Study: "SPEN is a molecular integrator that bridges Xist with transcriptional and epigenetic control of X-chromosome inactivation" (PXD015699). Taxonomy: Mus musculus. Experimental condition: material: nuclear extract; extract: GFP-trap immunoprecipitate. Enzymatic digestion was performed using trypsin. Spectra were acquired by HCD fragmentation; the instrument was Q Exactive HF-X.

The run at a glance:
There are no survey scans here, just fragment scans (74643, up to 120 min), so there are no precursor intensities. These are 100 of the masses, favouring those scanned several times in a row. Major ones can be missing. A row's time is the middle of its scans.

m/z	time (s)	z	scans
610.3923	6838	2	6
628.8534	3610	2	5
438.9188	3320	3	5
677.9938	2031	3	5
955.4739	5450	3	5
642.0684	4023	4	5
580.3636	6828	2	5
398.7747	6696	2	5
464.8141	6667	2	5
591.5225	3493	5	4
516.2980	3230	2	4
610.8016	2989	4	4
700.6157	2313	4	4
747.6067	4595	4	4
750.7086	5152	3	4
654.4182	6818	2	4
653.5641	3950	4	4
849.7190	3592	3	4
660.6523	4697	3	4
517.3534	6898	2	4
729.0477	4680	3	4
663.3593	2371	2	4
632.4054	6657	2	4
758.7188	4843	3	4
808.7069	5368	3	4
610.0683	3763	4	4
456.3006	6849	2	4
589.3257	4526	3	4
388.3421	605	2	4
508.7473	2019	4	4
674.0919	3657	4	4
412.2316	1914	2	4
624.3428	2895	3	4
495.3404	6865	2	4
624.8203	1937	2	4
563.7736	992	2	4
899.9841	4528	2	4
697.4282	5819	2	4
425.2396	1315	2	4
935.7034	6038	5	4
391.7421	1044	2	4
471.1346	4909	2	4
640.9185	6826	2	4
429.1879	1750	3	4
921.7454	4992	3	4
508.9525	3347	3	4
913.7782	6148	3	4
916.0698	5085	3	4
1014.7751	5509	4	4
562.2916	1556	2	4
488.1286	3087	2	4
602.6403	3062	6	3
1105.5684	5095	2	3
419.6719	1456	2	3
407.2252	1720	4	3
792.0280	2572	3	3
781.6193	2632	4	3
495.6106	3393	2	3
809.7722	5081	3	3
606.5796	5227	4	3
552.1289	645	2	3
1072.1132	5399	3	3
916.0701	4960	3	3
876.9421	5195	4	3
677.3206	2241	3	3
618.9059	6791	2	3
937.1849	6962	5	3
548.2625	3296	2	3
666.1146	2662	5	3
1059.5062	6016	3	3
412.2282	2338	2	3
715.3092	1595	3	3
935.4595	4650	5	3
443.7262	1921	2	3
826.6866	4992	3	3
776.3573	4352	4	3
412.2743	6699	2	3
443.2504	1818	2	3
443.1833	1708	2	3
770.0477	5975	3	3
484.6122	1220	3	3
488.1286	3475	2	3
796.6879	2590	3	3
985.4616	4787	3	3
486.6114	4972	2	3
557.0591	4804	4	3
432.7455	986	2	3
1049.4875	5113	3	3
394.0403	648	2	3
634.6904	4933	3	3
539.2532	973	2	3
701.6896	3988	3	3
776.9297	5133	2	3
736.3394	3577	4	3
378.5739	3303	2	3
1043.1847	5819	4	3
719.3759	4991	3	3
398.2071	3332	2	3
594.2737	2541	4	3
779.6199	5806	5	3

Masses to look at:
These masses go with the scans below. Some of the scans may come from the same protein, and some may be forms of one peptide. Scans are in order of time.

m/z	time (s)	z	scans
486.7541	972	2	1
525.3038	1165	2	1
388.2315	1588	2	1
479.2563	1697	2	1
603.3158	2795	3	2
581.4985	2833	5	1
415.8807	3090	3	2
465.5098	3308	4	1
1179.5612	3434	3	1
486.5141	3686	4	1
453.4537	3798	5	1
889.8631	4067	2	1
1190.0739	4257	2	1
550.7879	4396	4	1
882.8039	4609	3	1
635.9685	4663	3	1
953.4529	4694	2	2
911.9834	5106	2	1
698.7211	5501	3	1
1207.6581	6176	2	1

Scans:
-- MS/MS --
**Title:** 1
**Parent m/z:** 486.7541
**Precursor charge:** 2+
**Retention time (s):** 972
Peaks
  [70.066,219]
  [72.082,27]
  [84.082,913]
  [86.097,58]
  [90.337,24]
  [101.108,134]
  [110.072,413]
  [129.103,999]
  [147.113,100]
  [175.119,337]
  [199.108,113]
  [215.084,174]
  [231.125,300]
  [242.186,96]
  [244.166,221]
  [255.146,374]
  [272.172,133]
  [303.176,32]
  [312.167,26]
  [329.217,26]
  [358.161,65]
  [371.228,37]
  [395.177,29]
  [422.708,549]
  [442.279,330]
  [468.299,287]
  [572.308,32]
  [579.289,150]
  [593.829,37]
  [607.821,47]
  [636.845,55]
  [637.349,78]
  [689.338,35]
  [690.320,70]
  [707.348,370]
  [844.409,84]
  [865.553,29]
Peak annotations: 84.082 = K-NH3 immonium, 101.108 = a1, 110.072 = H immonium, 175.119 = y1, 303.176 = y3, 422.708 = y7²⁺, 579.289 = y5, 689.338 = y6-H2O, 690.320 = y6-NH3, 707.348 = y6, 844.409 = y7
Putative peptide: KHQEFAGR
Assignment confidence: 99%

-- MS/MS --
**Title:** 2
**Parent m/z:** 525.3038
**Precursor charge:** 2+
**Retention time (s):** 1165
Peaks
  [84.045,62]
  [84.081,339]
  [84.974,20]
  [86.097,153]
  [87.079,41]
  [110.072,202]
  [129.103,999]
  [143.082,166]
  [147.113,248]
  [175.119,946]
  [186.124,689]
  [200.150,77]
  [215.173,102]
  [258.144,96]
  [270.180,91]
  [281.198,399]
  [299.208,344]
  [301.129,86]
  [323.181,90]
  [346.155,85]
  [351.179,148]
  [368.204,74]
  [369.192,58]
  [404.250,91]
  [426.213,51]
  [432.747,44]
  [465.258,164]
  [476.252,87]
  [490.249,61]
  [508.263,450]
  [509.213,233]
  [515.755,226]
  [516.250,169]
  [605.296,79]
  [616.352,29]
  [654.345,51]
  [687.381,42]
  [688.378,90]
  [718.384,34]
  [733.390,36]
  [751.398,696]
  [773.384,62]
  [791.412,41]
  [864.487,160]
Peak annotations: 84.045 = E-H2O immonium, 84.081 = K-NH3 immonium, 86.097 = L/I immonium, 129.103 = y1-H2O, 147.113 = y1, 186.124 = b2, 258.144 = y2-H2O, 281.198 = b3-H2O, 299.208 = b3, 404.250 = y3, 432.747 = y7²⁺, 476.252 = internal PSYK, 605.296 = internal PSYKE, 654.345 = y5, 733.390 = y6-H2O, 751.398 = y6, 864.487 = y7
Putative peptide: GKLPSYKEK
Assignment confidence: 99%

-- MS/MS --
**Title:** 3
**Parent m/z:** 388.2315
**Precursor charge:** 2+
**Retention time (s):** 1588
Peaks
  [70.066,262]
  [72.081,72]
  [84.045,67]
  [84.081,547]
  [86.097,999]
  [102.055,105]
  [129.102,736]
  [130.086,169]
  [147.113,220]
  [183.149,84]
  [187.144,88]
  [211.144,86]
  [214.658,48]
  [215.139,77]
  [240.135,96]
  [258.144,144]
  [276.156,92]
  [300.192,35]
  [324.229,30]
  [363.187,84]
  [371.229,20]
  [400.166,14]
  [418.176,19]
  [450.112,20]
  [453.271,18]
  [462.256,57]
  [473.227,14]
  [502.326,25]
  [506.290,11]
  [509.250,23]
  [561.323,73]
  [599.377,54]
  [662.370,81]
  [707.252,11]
Peak annotations: 72.081 = V immonium, 84.045 = E-H2O immonium, 84.081 = K-NH3 immonium, 86.097 = L/I immonium, 102.055 = E immonium, 129.102 = y1-H2O, 130.086 = y1-NH3, 147.113 = y1, 187.144 = a2, 215.139 = b2, 258.144 = y2-H2O, 276.156 = y2, 300.192 = internal TVV, 363.187 = y3, 462.256 = y4, 561.323 = y5, 662.370 = y6
Putative peptide: ITVVSEK
Assignment confidence: 99%

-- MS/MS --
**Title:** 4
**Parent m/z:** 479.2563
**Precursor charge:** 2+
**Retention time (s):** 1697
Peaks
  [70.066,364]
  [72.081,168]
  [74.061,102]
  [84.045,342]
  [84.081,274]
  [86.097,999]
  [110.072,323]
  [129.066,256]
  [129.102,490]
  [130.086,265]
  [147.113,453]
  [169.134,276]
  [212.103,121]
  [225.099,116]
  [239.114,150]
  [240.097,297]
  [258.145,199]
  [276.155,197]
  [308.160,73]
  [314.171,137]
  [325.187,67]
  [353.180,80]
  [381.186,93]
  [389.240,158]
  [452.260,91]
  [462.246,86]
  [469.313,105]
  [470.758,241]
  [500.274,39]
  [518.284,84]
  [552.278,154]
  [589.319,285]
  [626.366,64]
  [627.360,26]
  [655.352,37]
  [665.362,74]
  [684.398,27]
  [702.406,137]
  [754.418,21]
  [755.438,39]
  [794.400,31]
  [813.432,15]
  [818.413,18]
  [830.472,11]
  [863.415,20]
Peak annotations: no assignments
Putative peptide: no confident match

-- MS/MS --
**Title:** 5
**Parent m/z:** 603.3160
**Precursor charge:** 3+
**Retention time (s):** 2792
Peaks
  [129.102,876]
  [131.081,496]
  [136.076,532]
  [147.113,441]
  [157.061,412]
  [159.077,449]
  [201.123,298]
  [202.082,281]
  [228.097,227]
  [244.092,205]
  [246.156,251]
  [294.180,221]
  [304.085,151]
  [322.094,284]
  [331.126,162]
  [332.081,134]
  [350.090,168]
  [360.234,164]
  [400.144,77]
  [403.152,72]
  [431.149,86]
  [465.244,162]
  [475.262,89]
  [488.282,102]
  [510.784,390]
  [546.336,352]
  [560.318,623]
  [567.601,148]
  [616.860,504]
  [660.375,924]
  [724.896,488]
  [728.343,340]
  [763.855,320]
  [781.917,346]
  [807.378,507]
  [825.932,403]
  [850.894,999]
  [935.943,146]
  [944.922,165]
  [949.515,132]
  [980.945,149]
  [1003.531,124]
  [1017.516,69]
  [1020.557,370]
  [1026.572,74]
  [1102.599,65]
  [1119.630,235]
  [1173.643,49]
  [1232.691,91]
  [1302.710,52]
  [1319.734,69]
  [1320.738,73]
Peak annotations: 129.102 = y1-H2O, 131.081 = a2, 147.113 = y1, 159.077 = b2, 201.123 = internal SL, 202.082 = internal SN, 228.097 = b3-H2O, 244.092 = internal NE, 294.180 = y2, 331.126 = internal SNE, 465.244 = y4, 475.262 = y8²⁺, 510.784 = y9²⁺, 560.318 = y10²⁺, 616.860 = y11²⁺, 660.375 = y12²⁺, 724.896 = y13²⁺, 781.917 = y14²⁺, 949.515 = y8, 1003.531 = y9-NH3, 1020.557 = y9, 1102.599 = y10-NH3, 1119.630 = y10, 1232.691 = y11, 1302.710 = y12-NH3, 1319.734 = y12, 1320.738 = y12 13C
Putative peptide: ASSNESLVANRLTGNFK
Assignment confidence: 99%

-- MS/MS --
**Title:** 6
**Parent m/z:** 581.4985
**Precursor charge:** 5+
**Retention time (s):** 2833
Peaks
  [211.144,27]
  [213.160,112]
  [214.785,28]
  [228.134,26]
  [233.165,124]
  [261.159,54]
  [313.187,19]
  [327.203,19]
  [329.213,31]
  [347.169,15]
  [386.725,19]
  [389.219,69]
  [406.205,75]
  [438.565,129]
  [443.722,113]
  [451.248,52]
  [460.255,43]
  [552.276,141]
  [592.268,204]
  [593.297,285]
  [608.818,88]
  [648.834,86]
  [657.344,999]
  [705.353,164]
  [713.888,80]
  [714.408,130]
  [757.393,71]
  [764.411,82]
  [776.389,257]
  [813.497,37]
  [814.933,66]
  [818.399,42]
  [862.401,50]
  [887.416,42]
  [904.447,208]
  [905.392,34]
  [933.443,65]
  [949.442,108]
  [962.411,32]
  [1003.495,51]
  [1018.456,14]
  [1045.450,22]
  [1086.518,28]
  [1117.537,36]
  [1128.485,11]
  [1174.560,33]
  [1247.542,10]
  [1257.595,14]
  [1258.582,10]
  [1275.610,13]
Peak annotations: 211.144 = internal LP, 213.160 = b2, 228.134 = internal IN, 327.203 = b3, 329.213 = y5²⁺, 386.725 = y6²⁺, 438.565 = y11³⁺, 451.248 = y7²⁺, 552.276 = y9²⁺, 608.818 = y10²⁺, 648.834 = y11-NH3²⁺, 657.344 = y11²⁺, 713.888 = y12²⁺, 764.411 = y13²⁺, 814.933 = y14²⁺, 1003.495 = b9, 1086.518 = y9-NH3, 1117.537 = b10, 1174.560 = b11, 1257.595 = b12-H2O, 1258.582 = b12-NH3, 1275.610 = b12
Putative peptide: VINAAHSFYNGTTTLPISDEDRTPRK
Assignment confidence: 99%

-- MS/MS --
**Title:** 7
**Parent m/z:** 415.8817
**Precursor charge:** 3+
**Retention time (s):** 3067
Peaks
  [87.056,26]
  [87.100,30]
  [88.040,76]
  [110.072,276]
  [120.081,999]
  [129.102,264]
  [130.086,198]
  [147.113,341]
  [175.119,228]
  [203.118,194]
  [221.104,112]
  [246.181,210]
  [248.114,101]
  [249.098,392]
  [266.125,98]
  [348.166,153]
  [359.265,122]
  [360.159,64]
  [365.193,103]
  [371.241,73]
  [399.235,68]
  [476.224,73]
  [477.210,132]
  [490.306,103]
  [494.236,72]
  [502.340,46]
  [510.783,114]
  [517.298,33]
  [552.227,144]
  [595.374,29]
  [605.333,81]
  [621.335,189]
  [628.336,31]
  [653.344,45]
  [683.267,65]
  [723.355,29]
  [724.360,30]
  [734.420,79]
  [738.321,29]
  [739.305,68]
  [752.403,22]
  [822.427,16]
Peak annotations: 88.040 = D immonium, 110.072 = H immonium, 120.081 = F immonium, 129.102 = y1-H2O, 130.086 = y1-NH3, 147.113 = y1, 246.181 = y2, 248.114 = b2-H2O, 249.098 = b2-NH3, 266.125 = b2, 348.166 = b3-NH3, 359.265 = y3, 360.159 = internal DML, 365.193 = b3, 476.224 = b4-H2O, 477.210 = b4-NH3, 490.306 = y4, 494.236 = b4, 605.333 = y5, 738.321 = b6-H2O, 739.305 = b6-NH3, 752.403 = y6
Putative peptide: QHVEFDMLVK
Assignment confidence: 99%

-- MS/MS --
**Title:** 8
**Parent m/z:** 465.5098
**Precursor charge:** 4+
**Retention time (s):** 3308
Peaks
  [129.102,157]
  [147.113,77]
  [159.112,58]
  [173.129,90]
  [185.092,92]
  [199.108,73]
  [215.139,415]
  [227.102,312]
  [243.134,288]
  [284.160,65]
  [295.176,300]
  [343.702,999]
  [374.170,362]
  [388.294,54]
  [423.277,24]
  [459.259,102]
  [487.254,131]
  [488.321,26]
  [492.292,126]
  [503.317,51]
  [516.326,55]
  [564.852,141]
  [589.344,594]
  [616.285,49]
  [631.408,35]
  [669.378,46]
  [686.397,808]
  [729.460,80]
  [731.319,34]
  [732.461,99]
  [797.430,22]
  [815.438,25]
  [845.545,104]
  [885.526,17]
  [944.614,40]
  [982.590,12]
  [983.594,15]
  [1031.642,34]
Peak annotations: 129.102 = y1-H2O, 147.113 = y1, 199.108 = a2, 227.102 = b2, 284.160 = internal PSV, 374.170 = b3, 388.294 = y3, 423.277 = y7²⁺, 459.259 = a4, 487.254 = b4, 503.317 = y4, 516.326 = y9²⁺, 564.852 = y10²⁺, 631.408 = y5, 731.319 = b6, 732.461 = y6, 845.545 = y7, 944.614 = y8, 1031.642 = y9
Putative peptide: PEFLEDPSVLTKDKLK
Assignment confidence: 99%
Likely also present: IEPPGLFR/2 at m/z 464.77, with 243.134 = b2, 492.292 = y4, 589.344 = y5, 686.397 = y6, 815.438 = y7

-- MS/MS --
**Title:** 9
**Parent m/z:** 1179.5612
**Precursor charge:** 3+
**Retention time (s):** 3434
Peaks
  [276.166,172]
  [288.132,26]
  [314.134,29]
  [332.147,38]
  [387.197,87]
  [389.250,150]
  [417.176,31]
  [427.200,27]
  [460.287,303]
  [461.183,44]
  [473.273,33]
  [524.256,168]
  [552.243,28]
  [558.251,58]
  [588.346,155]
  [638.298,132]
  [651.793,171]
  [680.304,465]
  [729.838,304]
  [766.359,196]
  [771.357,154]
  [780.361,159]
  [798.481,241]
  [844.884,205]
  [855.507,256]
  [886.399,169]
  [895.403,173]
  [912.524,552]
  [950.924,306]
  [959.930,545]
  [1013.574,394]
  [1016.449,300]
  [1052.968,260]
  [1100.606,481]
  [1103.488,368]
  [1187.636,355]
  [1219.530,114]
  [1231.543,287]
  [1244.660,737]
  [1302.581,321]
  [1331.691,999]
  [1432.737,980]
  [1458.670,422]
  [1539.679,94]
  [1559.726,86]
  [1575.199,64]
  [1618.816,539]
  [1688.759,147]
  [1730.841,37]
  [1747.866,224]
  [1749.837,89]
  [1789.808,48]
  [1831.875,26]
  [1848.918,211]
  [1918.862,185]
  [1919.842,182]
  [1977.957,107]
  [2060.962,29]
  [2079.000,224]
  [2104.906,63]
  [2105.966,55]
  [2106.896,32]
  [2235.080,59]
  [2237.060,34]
Peak annotations: 276.166 = y2, 288.132 = internal WT, 314.134 = internal TET-H2O, 332.147 = internal TET, 387.197 = b3, 389.250 = y3, 417.176 = internal TEW, 427.200 = b7²⁺, 460.287 = y4, 524.256 = b4, 552.243 = b9²⁺, 588.346 = y5, 638.298 = b5, 651.793 = b11²⁺, 680.304 = b12²⁺, 729.838 = b13²⁺, 766.359 = b6, 771.357 = b14-H2O²⁺, 780.361 = b14²⁺, 798.481 = y7, 844.884 = b15²⁺, 855.507 = y8, 886.399 = b16-H2O²⁺, 895.403 = b16²⁺, 912.524 = y9, 950.924 = b17-H2O²⁺, 959.930 = b17²⁺, 1013.574 = y10, 1016.449 = b8, 1052.968 = b18²⁺, 1100.606 = y11, 1103.488 = b9, 1187.636 = y12, 1231.543 = b10, 1244.660 = y13, 1302.581 = b11, 1331.691 = y14, 1432.737 = y15, 1458.670 = b13, 1559.726 = b14, 1618.816 = y16, 1688.759 = b15, 1730.841 = y17-NH3, 1747.866 = y17, 1789.808 = b16, 1831.875 = y18-NH3, 1848.918 = y18, 1918.862 = b17, 1977.957 = y19, 2079.000 = y20, 2235.080 = y22
Putative peptide: RTEHNQSYSQAGVTETEWTSGSSTGGPLQALTR
Assignment confidence: 99%

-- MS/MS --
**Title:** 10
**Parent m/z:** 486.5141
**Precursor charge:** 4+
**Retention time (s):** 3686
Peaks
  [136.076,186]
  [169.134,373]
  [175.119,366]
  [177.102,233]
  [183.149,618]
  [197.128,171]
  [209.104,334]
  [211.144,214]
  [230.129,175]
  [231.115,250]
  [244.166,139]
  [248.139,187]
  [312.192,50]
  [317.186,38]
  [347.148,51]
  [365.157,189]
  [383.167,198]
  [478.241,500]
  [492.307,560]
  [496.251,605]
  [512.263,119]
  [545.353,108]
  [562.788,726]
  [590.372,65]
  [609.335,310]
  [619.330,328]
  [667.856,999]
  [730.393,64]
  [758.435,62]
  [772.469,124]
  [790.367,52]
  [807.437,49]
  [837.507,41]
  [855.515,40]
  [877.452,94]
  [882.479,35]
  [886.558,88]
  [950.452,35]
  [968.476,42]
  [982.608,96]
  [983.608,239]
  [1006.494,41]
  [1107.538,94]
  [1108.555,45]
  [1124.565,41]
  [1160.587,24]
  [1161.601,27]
Peak annotations: 175.119 = y1, 183.149 = internal LP-CO, 209.104 = b2, 211.144 = internal LP, 312.192 = internal PIT, 365.157 = b4-H2O, 383.167 = b4, 478.241 = b5-H2O, 496.251 = b5, 512.263 = y8²⁺, 545.353 = y4, 562.788 = y9²⁺, 609.335 = b6, 619.330 = y10²⁺, 667.856 = y11²⁺, 877.452 = y7-NH3, 1006.494 = y8-NH3, 1107.538 = y9-NH3, 1124.565 = y9
Putative peptide: HASSILPITEFSDITRR
Assignment confidence: 99%

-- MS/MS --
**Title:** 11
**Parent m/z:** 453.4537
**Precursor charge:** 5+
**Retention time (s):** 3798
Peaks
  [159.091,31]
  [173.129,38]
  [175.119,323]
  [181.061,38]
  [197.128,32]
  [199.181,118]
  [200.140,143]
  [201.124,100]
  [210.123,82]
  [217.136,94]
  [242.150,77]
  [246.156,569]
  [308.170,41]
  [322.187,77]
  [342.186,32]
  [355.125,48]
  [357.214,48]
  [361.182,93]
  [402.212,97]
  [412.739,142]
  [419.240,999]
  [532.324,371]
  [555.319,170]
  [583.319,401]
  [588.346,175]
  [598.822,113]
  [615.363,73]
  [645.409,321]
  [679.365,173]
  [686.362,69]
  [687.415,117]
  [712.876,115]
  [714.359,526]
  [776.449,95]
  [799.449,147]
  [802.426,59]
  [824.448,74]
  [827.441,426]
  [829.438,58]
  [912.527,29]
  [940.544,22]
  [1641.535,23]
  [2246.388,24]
Peak annotations: 175.119 = y1, 242.150 = b2, 246.156 = y2, 308.170 = internal GIH, 357.214 = internal LKD, 361.182 = y3, 412.739 = y7²⁺, 588.346 = y5, 598.822 = y11²⁺, 687.415 = y6, 712.876 = y13²⁺
Putative peptide: LQNEILKDLSDGIHVVKDAR
Assignment confidence: 90%

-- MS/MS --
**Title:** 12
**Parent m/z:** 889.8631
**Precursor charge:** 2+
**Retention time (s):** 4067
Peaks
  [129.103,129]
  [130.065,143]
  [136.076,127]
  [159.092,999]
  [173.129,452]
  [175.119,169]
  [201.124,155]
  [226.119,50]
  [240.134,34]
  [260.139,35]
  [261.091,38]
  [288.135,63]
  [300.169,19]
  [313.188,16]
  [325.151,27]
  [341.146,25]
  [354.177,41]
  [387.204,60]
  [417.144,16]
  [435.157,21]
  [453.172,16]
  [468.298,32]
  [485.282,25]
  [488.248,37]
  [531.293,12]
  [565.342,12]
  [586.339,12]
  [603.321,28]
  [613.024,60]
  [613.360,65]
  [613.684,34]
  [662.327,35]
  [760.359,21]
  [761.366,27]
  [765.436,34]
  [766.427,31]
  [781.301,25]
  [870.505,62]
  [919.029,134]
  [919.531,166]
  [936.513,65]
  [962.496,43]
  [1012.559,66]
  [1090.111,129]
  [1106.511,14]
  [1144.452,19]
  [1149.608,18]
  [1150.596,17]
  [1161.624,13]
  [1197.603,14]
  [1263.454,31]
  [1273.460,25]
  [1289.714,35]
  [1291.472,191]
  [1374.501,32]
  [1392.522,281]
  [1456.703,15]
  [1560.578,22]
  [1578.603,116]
Peak annotations: 136.076 = Y immonium, 159.092 = W immonium, 173.129 = a2, 175.119 = y1, 201.124 = b2, 260.139 = internal WT-CO, 288.135 = internal WT, 300.169 = internal LW, 387.204 = b3, 488.248 = b4, 781.301 = y13-NH3²⁺, 1273.460 = y11-H2O, 1291.472 = y11, 1374.501 = y12-H2O, 1392.522 = y12, 1560.578 = y13-H2O, 1578.603 = y13
Putative peptide: SLWTCSVESSM[+15.9949]E[-18.0106]YCR
Assignment confidence: 5%
Lower-ranked matches: SLWTCSVE[-18.0106]SSM[+15.9949]EYCR, probability 5%; SLWTCSVES[-18.0106]SM[+15.9949]EYCR, probability 5%; SLWTCSVESS[-18.0106]M[+15.9949]EYCR, probability 5%; other, probability 80%
The site of the modification is ambiguous.

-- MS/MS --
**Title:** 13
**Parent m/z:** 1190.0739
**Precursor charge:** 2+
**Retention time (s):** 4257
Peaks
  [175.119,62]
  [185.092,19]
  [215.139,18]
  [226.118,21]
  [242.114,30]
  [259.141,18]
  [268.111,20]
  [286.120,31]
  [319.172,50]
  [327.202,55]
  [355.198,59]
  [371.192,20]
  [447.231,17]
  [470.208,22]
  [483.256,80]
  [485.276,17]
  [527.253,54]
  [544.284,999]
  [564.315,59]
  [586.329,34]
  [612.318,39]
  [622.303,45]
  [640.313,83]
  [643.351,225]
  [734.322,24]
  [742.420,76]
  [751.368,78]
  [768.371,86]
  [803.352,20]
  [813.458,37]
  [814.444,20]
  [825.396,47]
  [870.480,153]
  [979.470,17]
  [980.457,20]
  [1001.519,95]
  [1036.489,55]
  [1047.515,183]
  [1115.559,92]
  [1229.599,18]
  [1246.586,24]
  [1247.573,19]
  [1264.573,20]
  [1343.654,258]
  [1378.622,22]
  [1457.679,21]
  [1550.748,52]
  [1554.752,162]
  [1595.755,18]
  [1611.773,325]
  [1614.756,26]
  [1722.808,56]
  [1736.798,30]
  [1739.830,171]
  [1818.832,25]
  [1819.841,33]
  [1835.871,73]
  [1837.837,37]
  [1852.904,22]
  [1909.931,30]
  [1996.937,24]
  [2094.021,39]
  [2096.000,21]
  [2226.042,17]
Peak annotations: 175.119 = y1, 185.092 = internal PS, 226.118 = internal PQ, 242.114 = internal PSG, 268.111 = b3-H2O, 286.120 = b3, 319.172 = y3, 327.202 = internal GAVV, 355.198 = internal PSGI, 447.231 = y4, 470.208 = b5, 483.256 = internal PSGIQ, 527.253 = y5-NH3, 544.284 = y5, 612.318 = a7, 622.303 = b7-H2O, 640.313 = b7, 643.351 = y6, 742.420 = y7, 768.371 = b8, 813.458 = y8, 825.396 = b9, 870.480 = y9, 1001.519 = y10, 1036.489 = b11, 1047.515 = y21²⁺, 1115.559 = y11, 1264.573 = b13, 1343.654 = y13, 1378.622 = b14, 1554.752 = y15, 1611.773 = y16, 1722.808 = y17-NH3, 1736.798 = b18, 1739.830 = y17, 1818.832 = b19-NH3, 1819.841 = b19-NH3 13C, 1835.871 = b19, 1852.904 = y18, 1909.931 = y19, 2094.021 = y21
Putative peptide: GPMPSGIQGPNPMNMGAVVPQGSR
Assignment confidence: 99%

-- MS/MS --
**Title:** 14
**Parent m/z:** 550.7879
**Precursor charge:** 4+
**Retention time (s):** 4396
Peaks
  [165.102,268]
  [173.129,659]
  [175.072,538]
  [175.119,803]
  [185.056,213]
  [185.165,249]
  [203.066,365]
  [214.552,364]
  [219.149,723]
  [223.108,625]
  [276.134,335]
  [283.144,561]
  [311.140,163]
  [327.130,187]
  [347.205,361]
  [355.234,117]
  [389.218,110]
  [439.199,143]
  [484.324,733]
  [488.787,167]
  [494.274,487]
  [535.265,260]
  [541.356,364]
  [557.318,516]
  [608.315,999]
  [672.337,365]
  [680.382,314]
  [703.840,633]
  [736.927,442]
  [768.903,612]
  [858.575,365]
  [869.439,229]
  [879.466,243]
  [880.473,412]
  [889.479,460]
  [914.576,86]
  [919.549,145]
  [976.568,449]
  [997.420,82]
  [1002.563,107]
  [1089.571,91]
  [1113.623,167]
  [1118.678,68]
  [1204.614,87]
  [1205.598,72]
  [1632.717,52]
Peak annotations: 175.072 = a2, 175.119 = y1, 185.056 = b2-H2O, 203.066 = b2, 389.218 = internal FQL, 484.324 = y4, 488.787 = y9²⁺, 557.318 = y10²⁺, 680.382 = y12²⁺, 736.927 = y13²⁺, 919.549 = y8, 976.568 = y9, 1113.623 = y10
Putative peptide: DSSYFQLFVHGGHLQPVLR
Assignment confidence: 90%
Likely also present: FYQDTISALNFTAR/3 at m/z 549.61, with 311.140 = b2, 347.205 = y3, 439.199 = b3, 494.274 = y4, 608.315 = y5, 879.466 = y8

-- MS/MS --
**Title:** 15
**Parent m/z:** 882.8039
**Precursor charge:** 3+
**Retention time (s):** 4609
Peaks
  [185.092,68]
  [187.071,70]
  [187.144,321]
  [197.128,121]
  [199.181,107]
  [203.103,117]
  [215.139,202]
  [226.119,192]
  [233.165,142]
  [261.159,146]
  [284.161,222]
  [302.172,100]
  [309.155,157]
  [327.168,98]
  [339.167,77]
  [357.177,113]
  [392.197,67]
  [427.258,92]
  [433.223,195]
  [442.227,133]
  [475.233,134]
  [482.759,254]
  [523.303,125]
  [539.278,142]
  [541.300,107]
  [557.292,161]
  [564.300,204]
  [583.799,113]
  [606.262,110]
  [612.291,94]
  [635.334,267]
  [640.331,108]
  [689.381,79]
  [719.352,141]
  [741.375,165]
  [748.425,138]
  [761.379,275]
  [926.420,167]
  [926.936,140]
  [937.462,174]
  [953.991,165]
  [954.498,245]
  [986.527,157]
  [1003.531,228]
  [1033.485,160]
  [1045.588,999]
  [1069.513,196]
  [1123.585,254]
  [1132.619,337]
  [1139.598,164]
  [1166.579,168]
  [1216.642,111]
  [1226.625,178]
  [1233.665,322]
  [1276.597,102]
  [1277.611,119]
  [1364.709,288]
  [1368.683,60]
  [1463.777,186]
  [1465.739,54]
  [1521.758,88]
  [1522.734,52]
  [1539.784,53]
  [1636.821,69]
Peak annotations: 187.144 = a2, 197.128 = b2-H2O, 215.139 = b2, 284.161 = b3-H2O, 302.172 = b3, 392.197 = y4, 1123.585 = y21²⁺, 1216.642 = y11, 1636.821 = y15
Putative peptide: TISVPDVAVKGEFSGYHLLLQGMGK
Assignment confidence: 90%

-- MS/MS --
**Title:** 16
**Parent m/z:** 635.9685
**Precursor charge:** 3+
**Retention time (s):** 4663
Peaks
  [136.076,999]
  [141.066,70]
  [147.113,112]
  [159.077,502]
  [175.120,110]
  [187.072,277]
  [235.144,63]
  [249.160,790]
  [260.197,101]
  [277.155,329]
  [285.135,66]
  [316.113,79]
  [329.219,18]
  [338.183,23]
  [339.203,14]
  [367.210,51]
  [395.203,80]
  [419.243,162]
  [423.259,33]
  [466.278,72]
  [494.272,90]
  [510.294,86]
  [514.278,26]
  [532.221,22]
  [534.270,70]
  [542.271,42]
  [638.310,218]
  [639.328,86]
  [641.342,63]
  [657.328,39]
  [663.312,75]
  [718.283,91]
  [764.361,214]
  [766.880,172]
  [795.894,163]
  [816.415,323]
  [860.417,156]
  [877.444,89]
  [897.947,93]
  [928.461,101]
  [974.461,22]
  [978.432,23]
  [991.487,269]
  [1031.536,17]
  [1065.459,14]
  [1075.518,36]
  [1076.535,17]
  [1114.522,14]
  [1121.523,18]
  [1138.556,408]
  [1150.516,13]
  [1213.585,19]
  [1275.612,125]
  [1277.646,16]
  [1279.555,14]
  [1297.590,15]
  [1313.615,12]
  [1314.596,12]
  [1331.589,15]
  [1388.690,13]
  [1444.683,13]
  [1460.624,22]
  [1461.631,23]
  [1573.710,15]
Peak annotations: 136.076 = Y immonium, 147.113 = y1, 159.077 = a2, 187.072 = b2, 260.197 = y2, 316.113 = b3, 423.259 = y3, 510.294 = y4, 532.221 = internal EMDR, 639.328 = y5, 718.283 = b6, 795.894 = y13²⁺, 860.417 = y14²⁺, 928.461 = y8, 978.432 = b8, 1065.459 = b9
Putative peptide: DAEMDRIFSTTESYLK
Assignment confidence: 99%
Likely also present: LYVGSLHFNITEDMLR/3 at m/z 636.66, with 175.120 = y1, 277.155 = b2, 419.243 = y3, 534.270 = y4, 663.312 = y5, 764.361 = y6, 877.444 = y7, 991.487 = y8, 1031.536 = b9, 1138.556 = y9, 1275.612 = y10, 1388.690 = y11

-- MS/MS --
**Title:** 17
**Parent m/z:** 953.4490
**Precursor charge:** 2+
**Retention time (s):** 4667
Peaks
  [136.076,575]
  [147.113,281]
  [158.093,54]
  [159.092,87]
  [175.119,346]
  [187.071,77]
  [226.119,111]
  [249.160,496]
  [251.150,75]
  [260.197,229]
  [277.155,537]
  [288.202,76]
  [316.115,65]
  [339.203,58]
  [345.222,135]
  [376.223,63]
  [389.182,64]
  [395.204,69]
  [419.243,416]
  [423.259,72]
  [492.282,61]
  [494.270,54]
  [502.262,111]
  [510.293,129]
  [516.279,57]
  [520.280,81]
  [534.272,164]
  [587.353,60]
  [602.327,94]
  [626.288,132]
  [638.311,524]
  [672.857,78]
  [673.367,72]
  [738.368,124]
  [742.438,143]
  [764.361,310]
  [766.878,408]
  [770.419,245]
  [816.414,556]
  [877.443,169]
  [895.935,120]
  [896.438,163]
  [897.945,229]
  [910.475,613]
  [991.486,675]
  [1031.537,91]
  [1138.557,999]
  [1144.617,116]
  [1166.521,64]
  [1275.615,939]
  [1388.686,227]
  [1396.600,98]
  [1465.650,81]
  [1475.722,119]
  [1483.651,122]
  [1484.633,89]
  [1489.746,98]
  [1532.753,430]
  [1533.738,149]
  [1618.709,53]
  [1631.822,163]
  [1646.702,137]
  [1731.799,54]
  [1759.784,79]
Same neutral mass as scan 16, in a different charge state and at about the same time. Shared peaks include scan 16's b2, b3, y1, y2, y3 and y4.
Peak annotations: 136.076 = Y immonium, 147.113 = y1, 187.071 = b2, 260.197 = y2, 316.115 = b3, 423.259 = y3, 492.282 = y4-H2O, 510.293 = y4, 672.857 = y11²⁺, 895.935 = y15²⁺, 896.438 = y15²⁺ 13C, 1166.521 = b10, 1396.600 = b12, 1483.651 = b13, 1618.709 = a14, 1646.702 = b14, 1731.799 = a15, 1759.784 = b15
Putative peptide: DAEMDRIFSTTESYLK
Assignment confidence: 99%

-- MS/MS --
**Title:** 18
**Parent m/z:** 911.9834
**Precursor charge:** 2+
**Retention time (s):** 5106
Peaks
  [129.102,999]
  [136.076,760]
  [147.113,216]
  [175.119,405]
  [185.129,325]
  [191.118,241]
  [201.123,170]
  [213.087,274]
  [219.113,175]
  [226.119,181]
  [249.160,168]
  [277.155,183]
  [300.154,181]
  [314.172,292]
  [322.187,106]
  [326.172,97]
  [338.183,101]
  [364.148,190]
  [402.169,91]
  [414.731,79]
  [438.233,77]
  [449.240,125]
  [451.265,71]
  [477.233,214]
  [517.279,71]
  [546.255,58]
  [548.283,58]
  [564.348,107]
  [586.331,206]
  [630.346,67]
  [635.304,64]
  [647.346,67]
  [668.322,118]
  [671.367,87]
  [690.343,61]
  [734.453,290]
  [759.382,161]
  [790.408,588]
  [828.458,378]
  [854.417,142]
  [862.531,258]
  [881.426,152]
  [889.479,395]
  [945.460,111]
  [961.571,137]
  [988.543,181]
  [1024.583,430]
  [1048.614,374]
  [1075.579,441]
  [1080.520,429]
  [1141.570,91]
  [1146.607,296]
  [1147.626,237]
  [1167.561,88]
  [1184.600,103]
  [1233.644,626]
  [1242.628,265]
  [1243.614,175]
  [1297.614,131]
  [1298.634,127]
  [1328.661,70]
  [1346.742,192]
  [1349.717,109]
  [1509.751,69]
Peak annotations: 136.076 = Y immonium, 175.119 = y1, 185.129 = b2, 314.172 = b3, 322.187 = y2, 364.148 = internal AEY, 449.240 = a4, 477.233 = b4, 790.408 = y6, 889.479 = y7, 988.543 = y8, 1075.579 = y9, 1146.607 = y10, 1233.644 = y11, 1346.742 = y12
Putative peptide: IAEYLSASVVPLEEFR
Assignment confidence: 99%

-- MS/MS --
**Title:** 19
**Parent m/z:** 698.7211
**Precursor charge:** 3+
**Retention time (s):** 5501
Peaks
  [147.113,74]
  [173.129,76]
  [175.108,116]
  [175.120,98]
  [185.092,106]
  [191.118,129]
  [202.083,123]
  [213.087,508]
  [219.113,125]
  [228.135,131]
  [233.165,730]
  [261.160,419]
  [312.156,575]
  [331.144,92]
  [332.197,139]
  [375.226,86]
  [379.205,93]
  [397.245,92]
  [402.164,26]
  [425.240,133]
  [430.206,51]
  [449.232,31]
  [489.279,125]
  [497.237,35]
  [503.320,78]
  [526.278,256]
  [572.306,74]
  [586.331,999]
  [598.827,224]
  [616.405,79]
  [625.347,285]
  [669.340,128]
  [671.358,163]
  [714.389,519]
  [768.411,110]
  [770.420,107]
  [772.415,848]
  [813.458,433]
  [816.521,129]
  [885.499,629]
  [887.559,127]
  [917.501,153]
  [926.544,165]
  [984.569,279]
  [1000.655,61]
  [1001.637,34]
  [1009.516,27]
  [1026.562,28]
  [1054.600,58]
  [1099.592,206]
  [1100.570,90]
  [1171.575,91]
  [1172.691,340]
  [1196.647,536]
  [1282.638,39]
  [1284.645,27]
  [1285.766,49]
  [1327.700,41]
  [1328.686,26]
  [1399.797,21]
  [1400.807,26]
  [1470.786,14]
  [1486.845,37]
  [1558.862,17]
Peak annotations: 147.113 = y1, 233.165 = a2, 261.160 = b2, 332.197 = b3, 375.226 = y3, 503.320 = y4, 616.405 = y5, 816.521 = y7, 887.559 = y8, 917.501 = y17²⁺, 1000.655 = y9, 1172.691 = y11, 1285.766 = y12, 1486.845 = y14
Putative peptide: FLAFESNIGDLASILKVEK
Assignment confidence: 99%

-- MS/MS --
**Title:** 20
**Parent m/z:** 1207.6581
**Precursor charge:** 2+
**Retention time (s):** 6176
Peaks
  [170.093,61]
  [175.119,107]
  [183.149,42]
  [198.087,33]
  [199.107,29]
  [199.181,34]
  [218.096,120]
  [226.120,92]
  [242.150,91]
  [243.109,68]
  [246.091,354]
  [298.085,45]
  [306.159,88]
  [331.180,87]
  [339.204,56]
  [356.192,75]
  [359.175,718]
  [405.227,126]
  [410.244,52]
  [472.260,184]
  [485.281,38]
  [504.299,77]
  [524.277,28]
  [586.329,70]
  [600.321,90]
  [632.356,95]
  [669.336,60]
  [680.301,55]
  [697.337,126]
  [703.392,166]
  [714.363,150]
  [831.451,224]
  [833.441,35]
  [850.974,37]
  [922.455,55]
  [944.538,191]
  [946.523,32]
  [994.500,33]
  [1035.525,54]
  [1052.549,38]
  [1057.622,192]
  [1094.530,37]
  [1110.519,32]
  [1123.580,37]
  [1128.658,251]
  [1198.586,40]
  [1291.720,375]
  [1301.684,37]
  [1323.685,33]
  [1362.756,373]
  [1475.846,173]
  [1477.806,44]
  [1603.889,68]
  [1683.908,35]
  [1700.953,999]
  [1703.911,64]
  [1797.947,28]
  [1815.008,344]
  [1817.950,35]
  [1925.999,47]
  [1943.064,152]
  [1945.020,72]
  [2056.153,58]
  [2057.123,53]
Peak annotations: 175.119 = y1, 218.096 = a2, 226.120 = internal PQ, 242.150 = internal LQ, 243.109 = internal QN, 246.091 = b2, 306.159 = y2, 331.180 = a3, 339.204 = internal PQL, 356.192 = internal LQN, 359.175 = b3, 405.227 = y3, 410.244 = internal PQLA, 472.260 = b4, 504.299 = y4, 600.321 = b5, 632.356 = y5, 697.337 = b6-NH3, 703.392 = y6, 714.363 = b6, 831.451 = y7, 850.974 = y15²⁺, 922.455 = b8-NH3, 944.538 = y8, 1035.525 = b9-NH3, 1052.549 = b9, 1057.622 = y9, 1123.580 = b10, 1128.658 = y10, 1291.720 = y11, 1362.756 = y12, 1475.846 = y13, 1603.889 = y14, 1683.908 = y15-NH3, 1700.953 = y15, 1797.947 = y16-NH3, 1815.008 = y16, 1925.999 = y17-NH3, 1943.064 = y17, 2056.153 = y18
Putative peptide: NMLLQNPQLAYALLQAQVVMR
Assignment confidence: 99%

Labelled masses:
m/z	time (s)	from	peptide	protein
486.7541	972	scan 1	KHQEFAGR	IntS13
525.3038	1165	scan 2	GKLPSYKEK	Cstf3
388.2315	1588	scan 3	ITVVSEK	Rpl22l1
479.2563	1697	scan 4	unlabelled	-
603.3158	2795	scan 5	ASSNESLVANRLTGNFK	Tmpo
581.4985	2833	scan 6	VINAAHSFYNGTTTLPISDEDRTPRK	Gmps
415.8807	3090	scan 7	QHVEFDMLVK	IntS13
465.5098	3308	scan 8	PEFLEDPSVLTKDKLK	Tmpo
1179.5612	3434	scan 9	RTEHNQSYSQAGVTETEWTSGSSTGGPLQALTR	Tmpo
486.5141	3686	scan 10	HASSILPITEFSDITRR	Tmpo
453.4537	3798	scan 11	LQNEILKDLSDGIHVVKDAR	Ckap4
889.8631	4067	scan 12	SLWTCSVESSM[+15.9949]E[-18.0106]YCR (only a guess)	IntS13, if the peptide is right
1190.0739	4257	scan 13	GPMPSGIQGPNPMNMGAVVPQGSR	Cstf2
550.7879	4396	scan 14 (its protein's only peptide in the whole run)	DSSYFQLFVHGGHLQPVLR	Wdr6 (rests on one peptide)
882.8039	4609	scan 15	TISVPDVAVKGEFSGYHLLLQGMGK	Mtbp
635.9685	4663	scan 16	DAEMDRIFSTTESYLK	Ncbp1
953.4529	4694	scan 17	DAEMDRIFSTTESYLK	Ncbp1
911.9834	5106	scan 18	IAEYLSASVVPLEEFR	Mtbp
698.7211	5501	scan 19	FLAFESNIGDLASILKVEK	Cstf3
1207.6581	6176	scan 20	NMLLQNPQLAYALLQAQVVMR	Cstf2 (or a close relative)

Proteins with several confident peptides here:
- Scans 1 and 7: 2 peptides of Integrator complex subunit 13 (IntS13, Q8QZV7). These scans cover residues 26-35 and 668-675 of its 732 residues. Scan 12 may belong here too.
- Scans 2 and 19: 2 peptides of Cleavage stimulation factor subunit 3 (Cstf3, Q99LI7). These scans cover residues 113-121 and 488-506 of its 717 residues.
- Scans 5, 8, 9 and 10: 4 peptides of Lamina-associated polypeptide 2, isoforms beta/delta/epsilon/gamma (Tmpo, Q61029). These scans cover residues 2-17, 215-247 and 286-319 of its 452 residues.
- Scans 13 and 20: 2 peptides of Cleavage stimulation factor subunit 2 (Cstf2, Q8BIQ5). These scans cover residues 160-180 and 479-502 of its 580 residues. 1 of the peptides could also come from a close relative.
- Scans 15 and 18: 2 peptides of Mdm2-binding protein (Mtbp, Q8BJS8). These scans cover residues 215-230 and 380-404 of its 894 residues.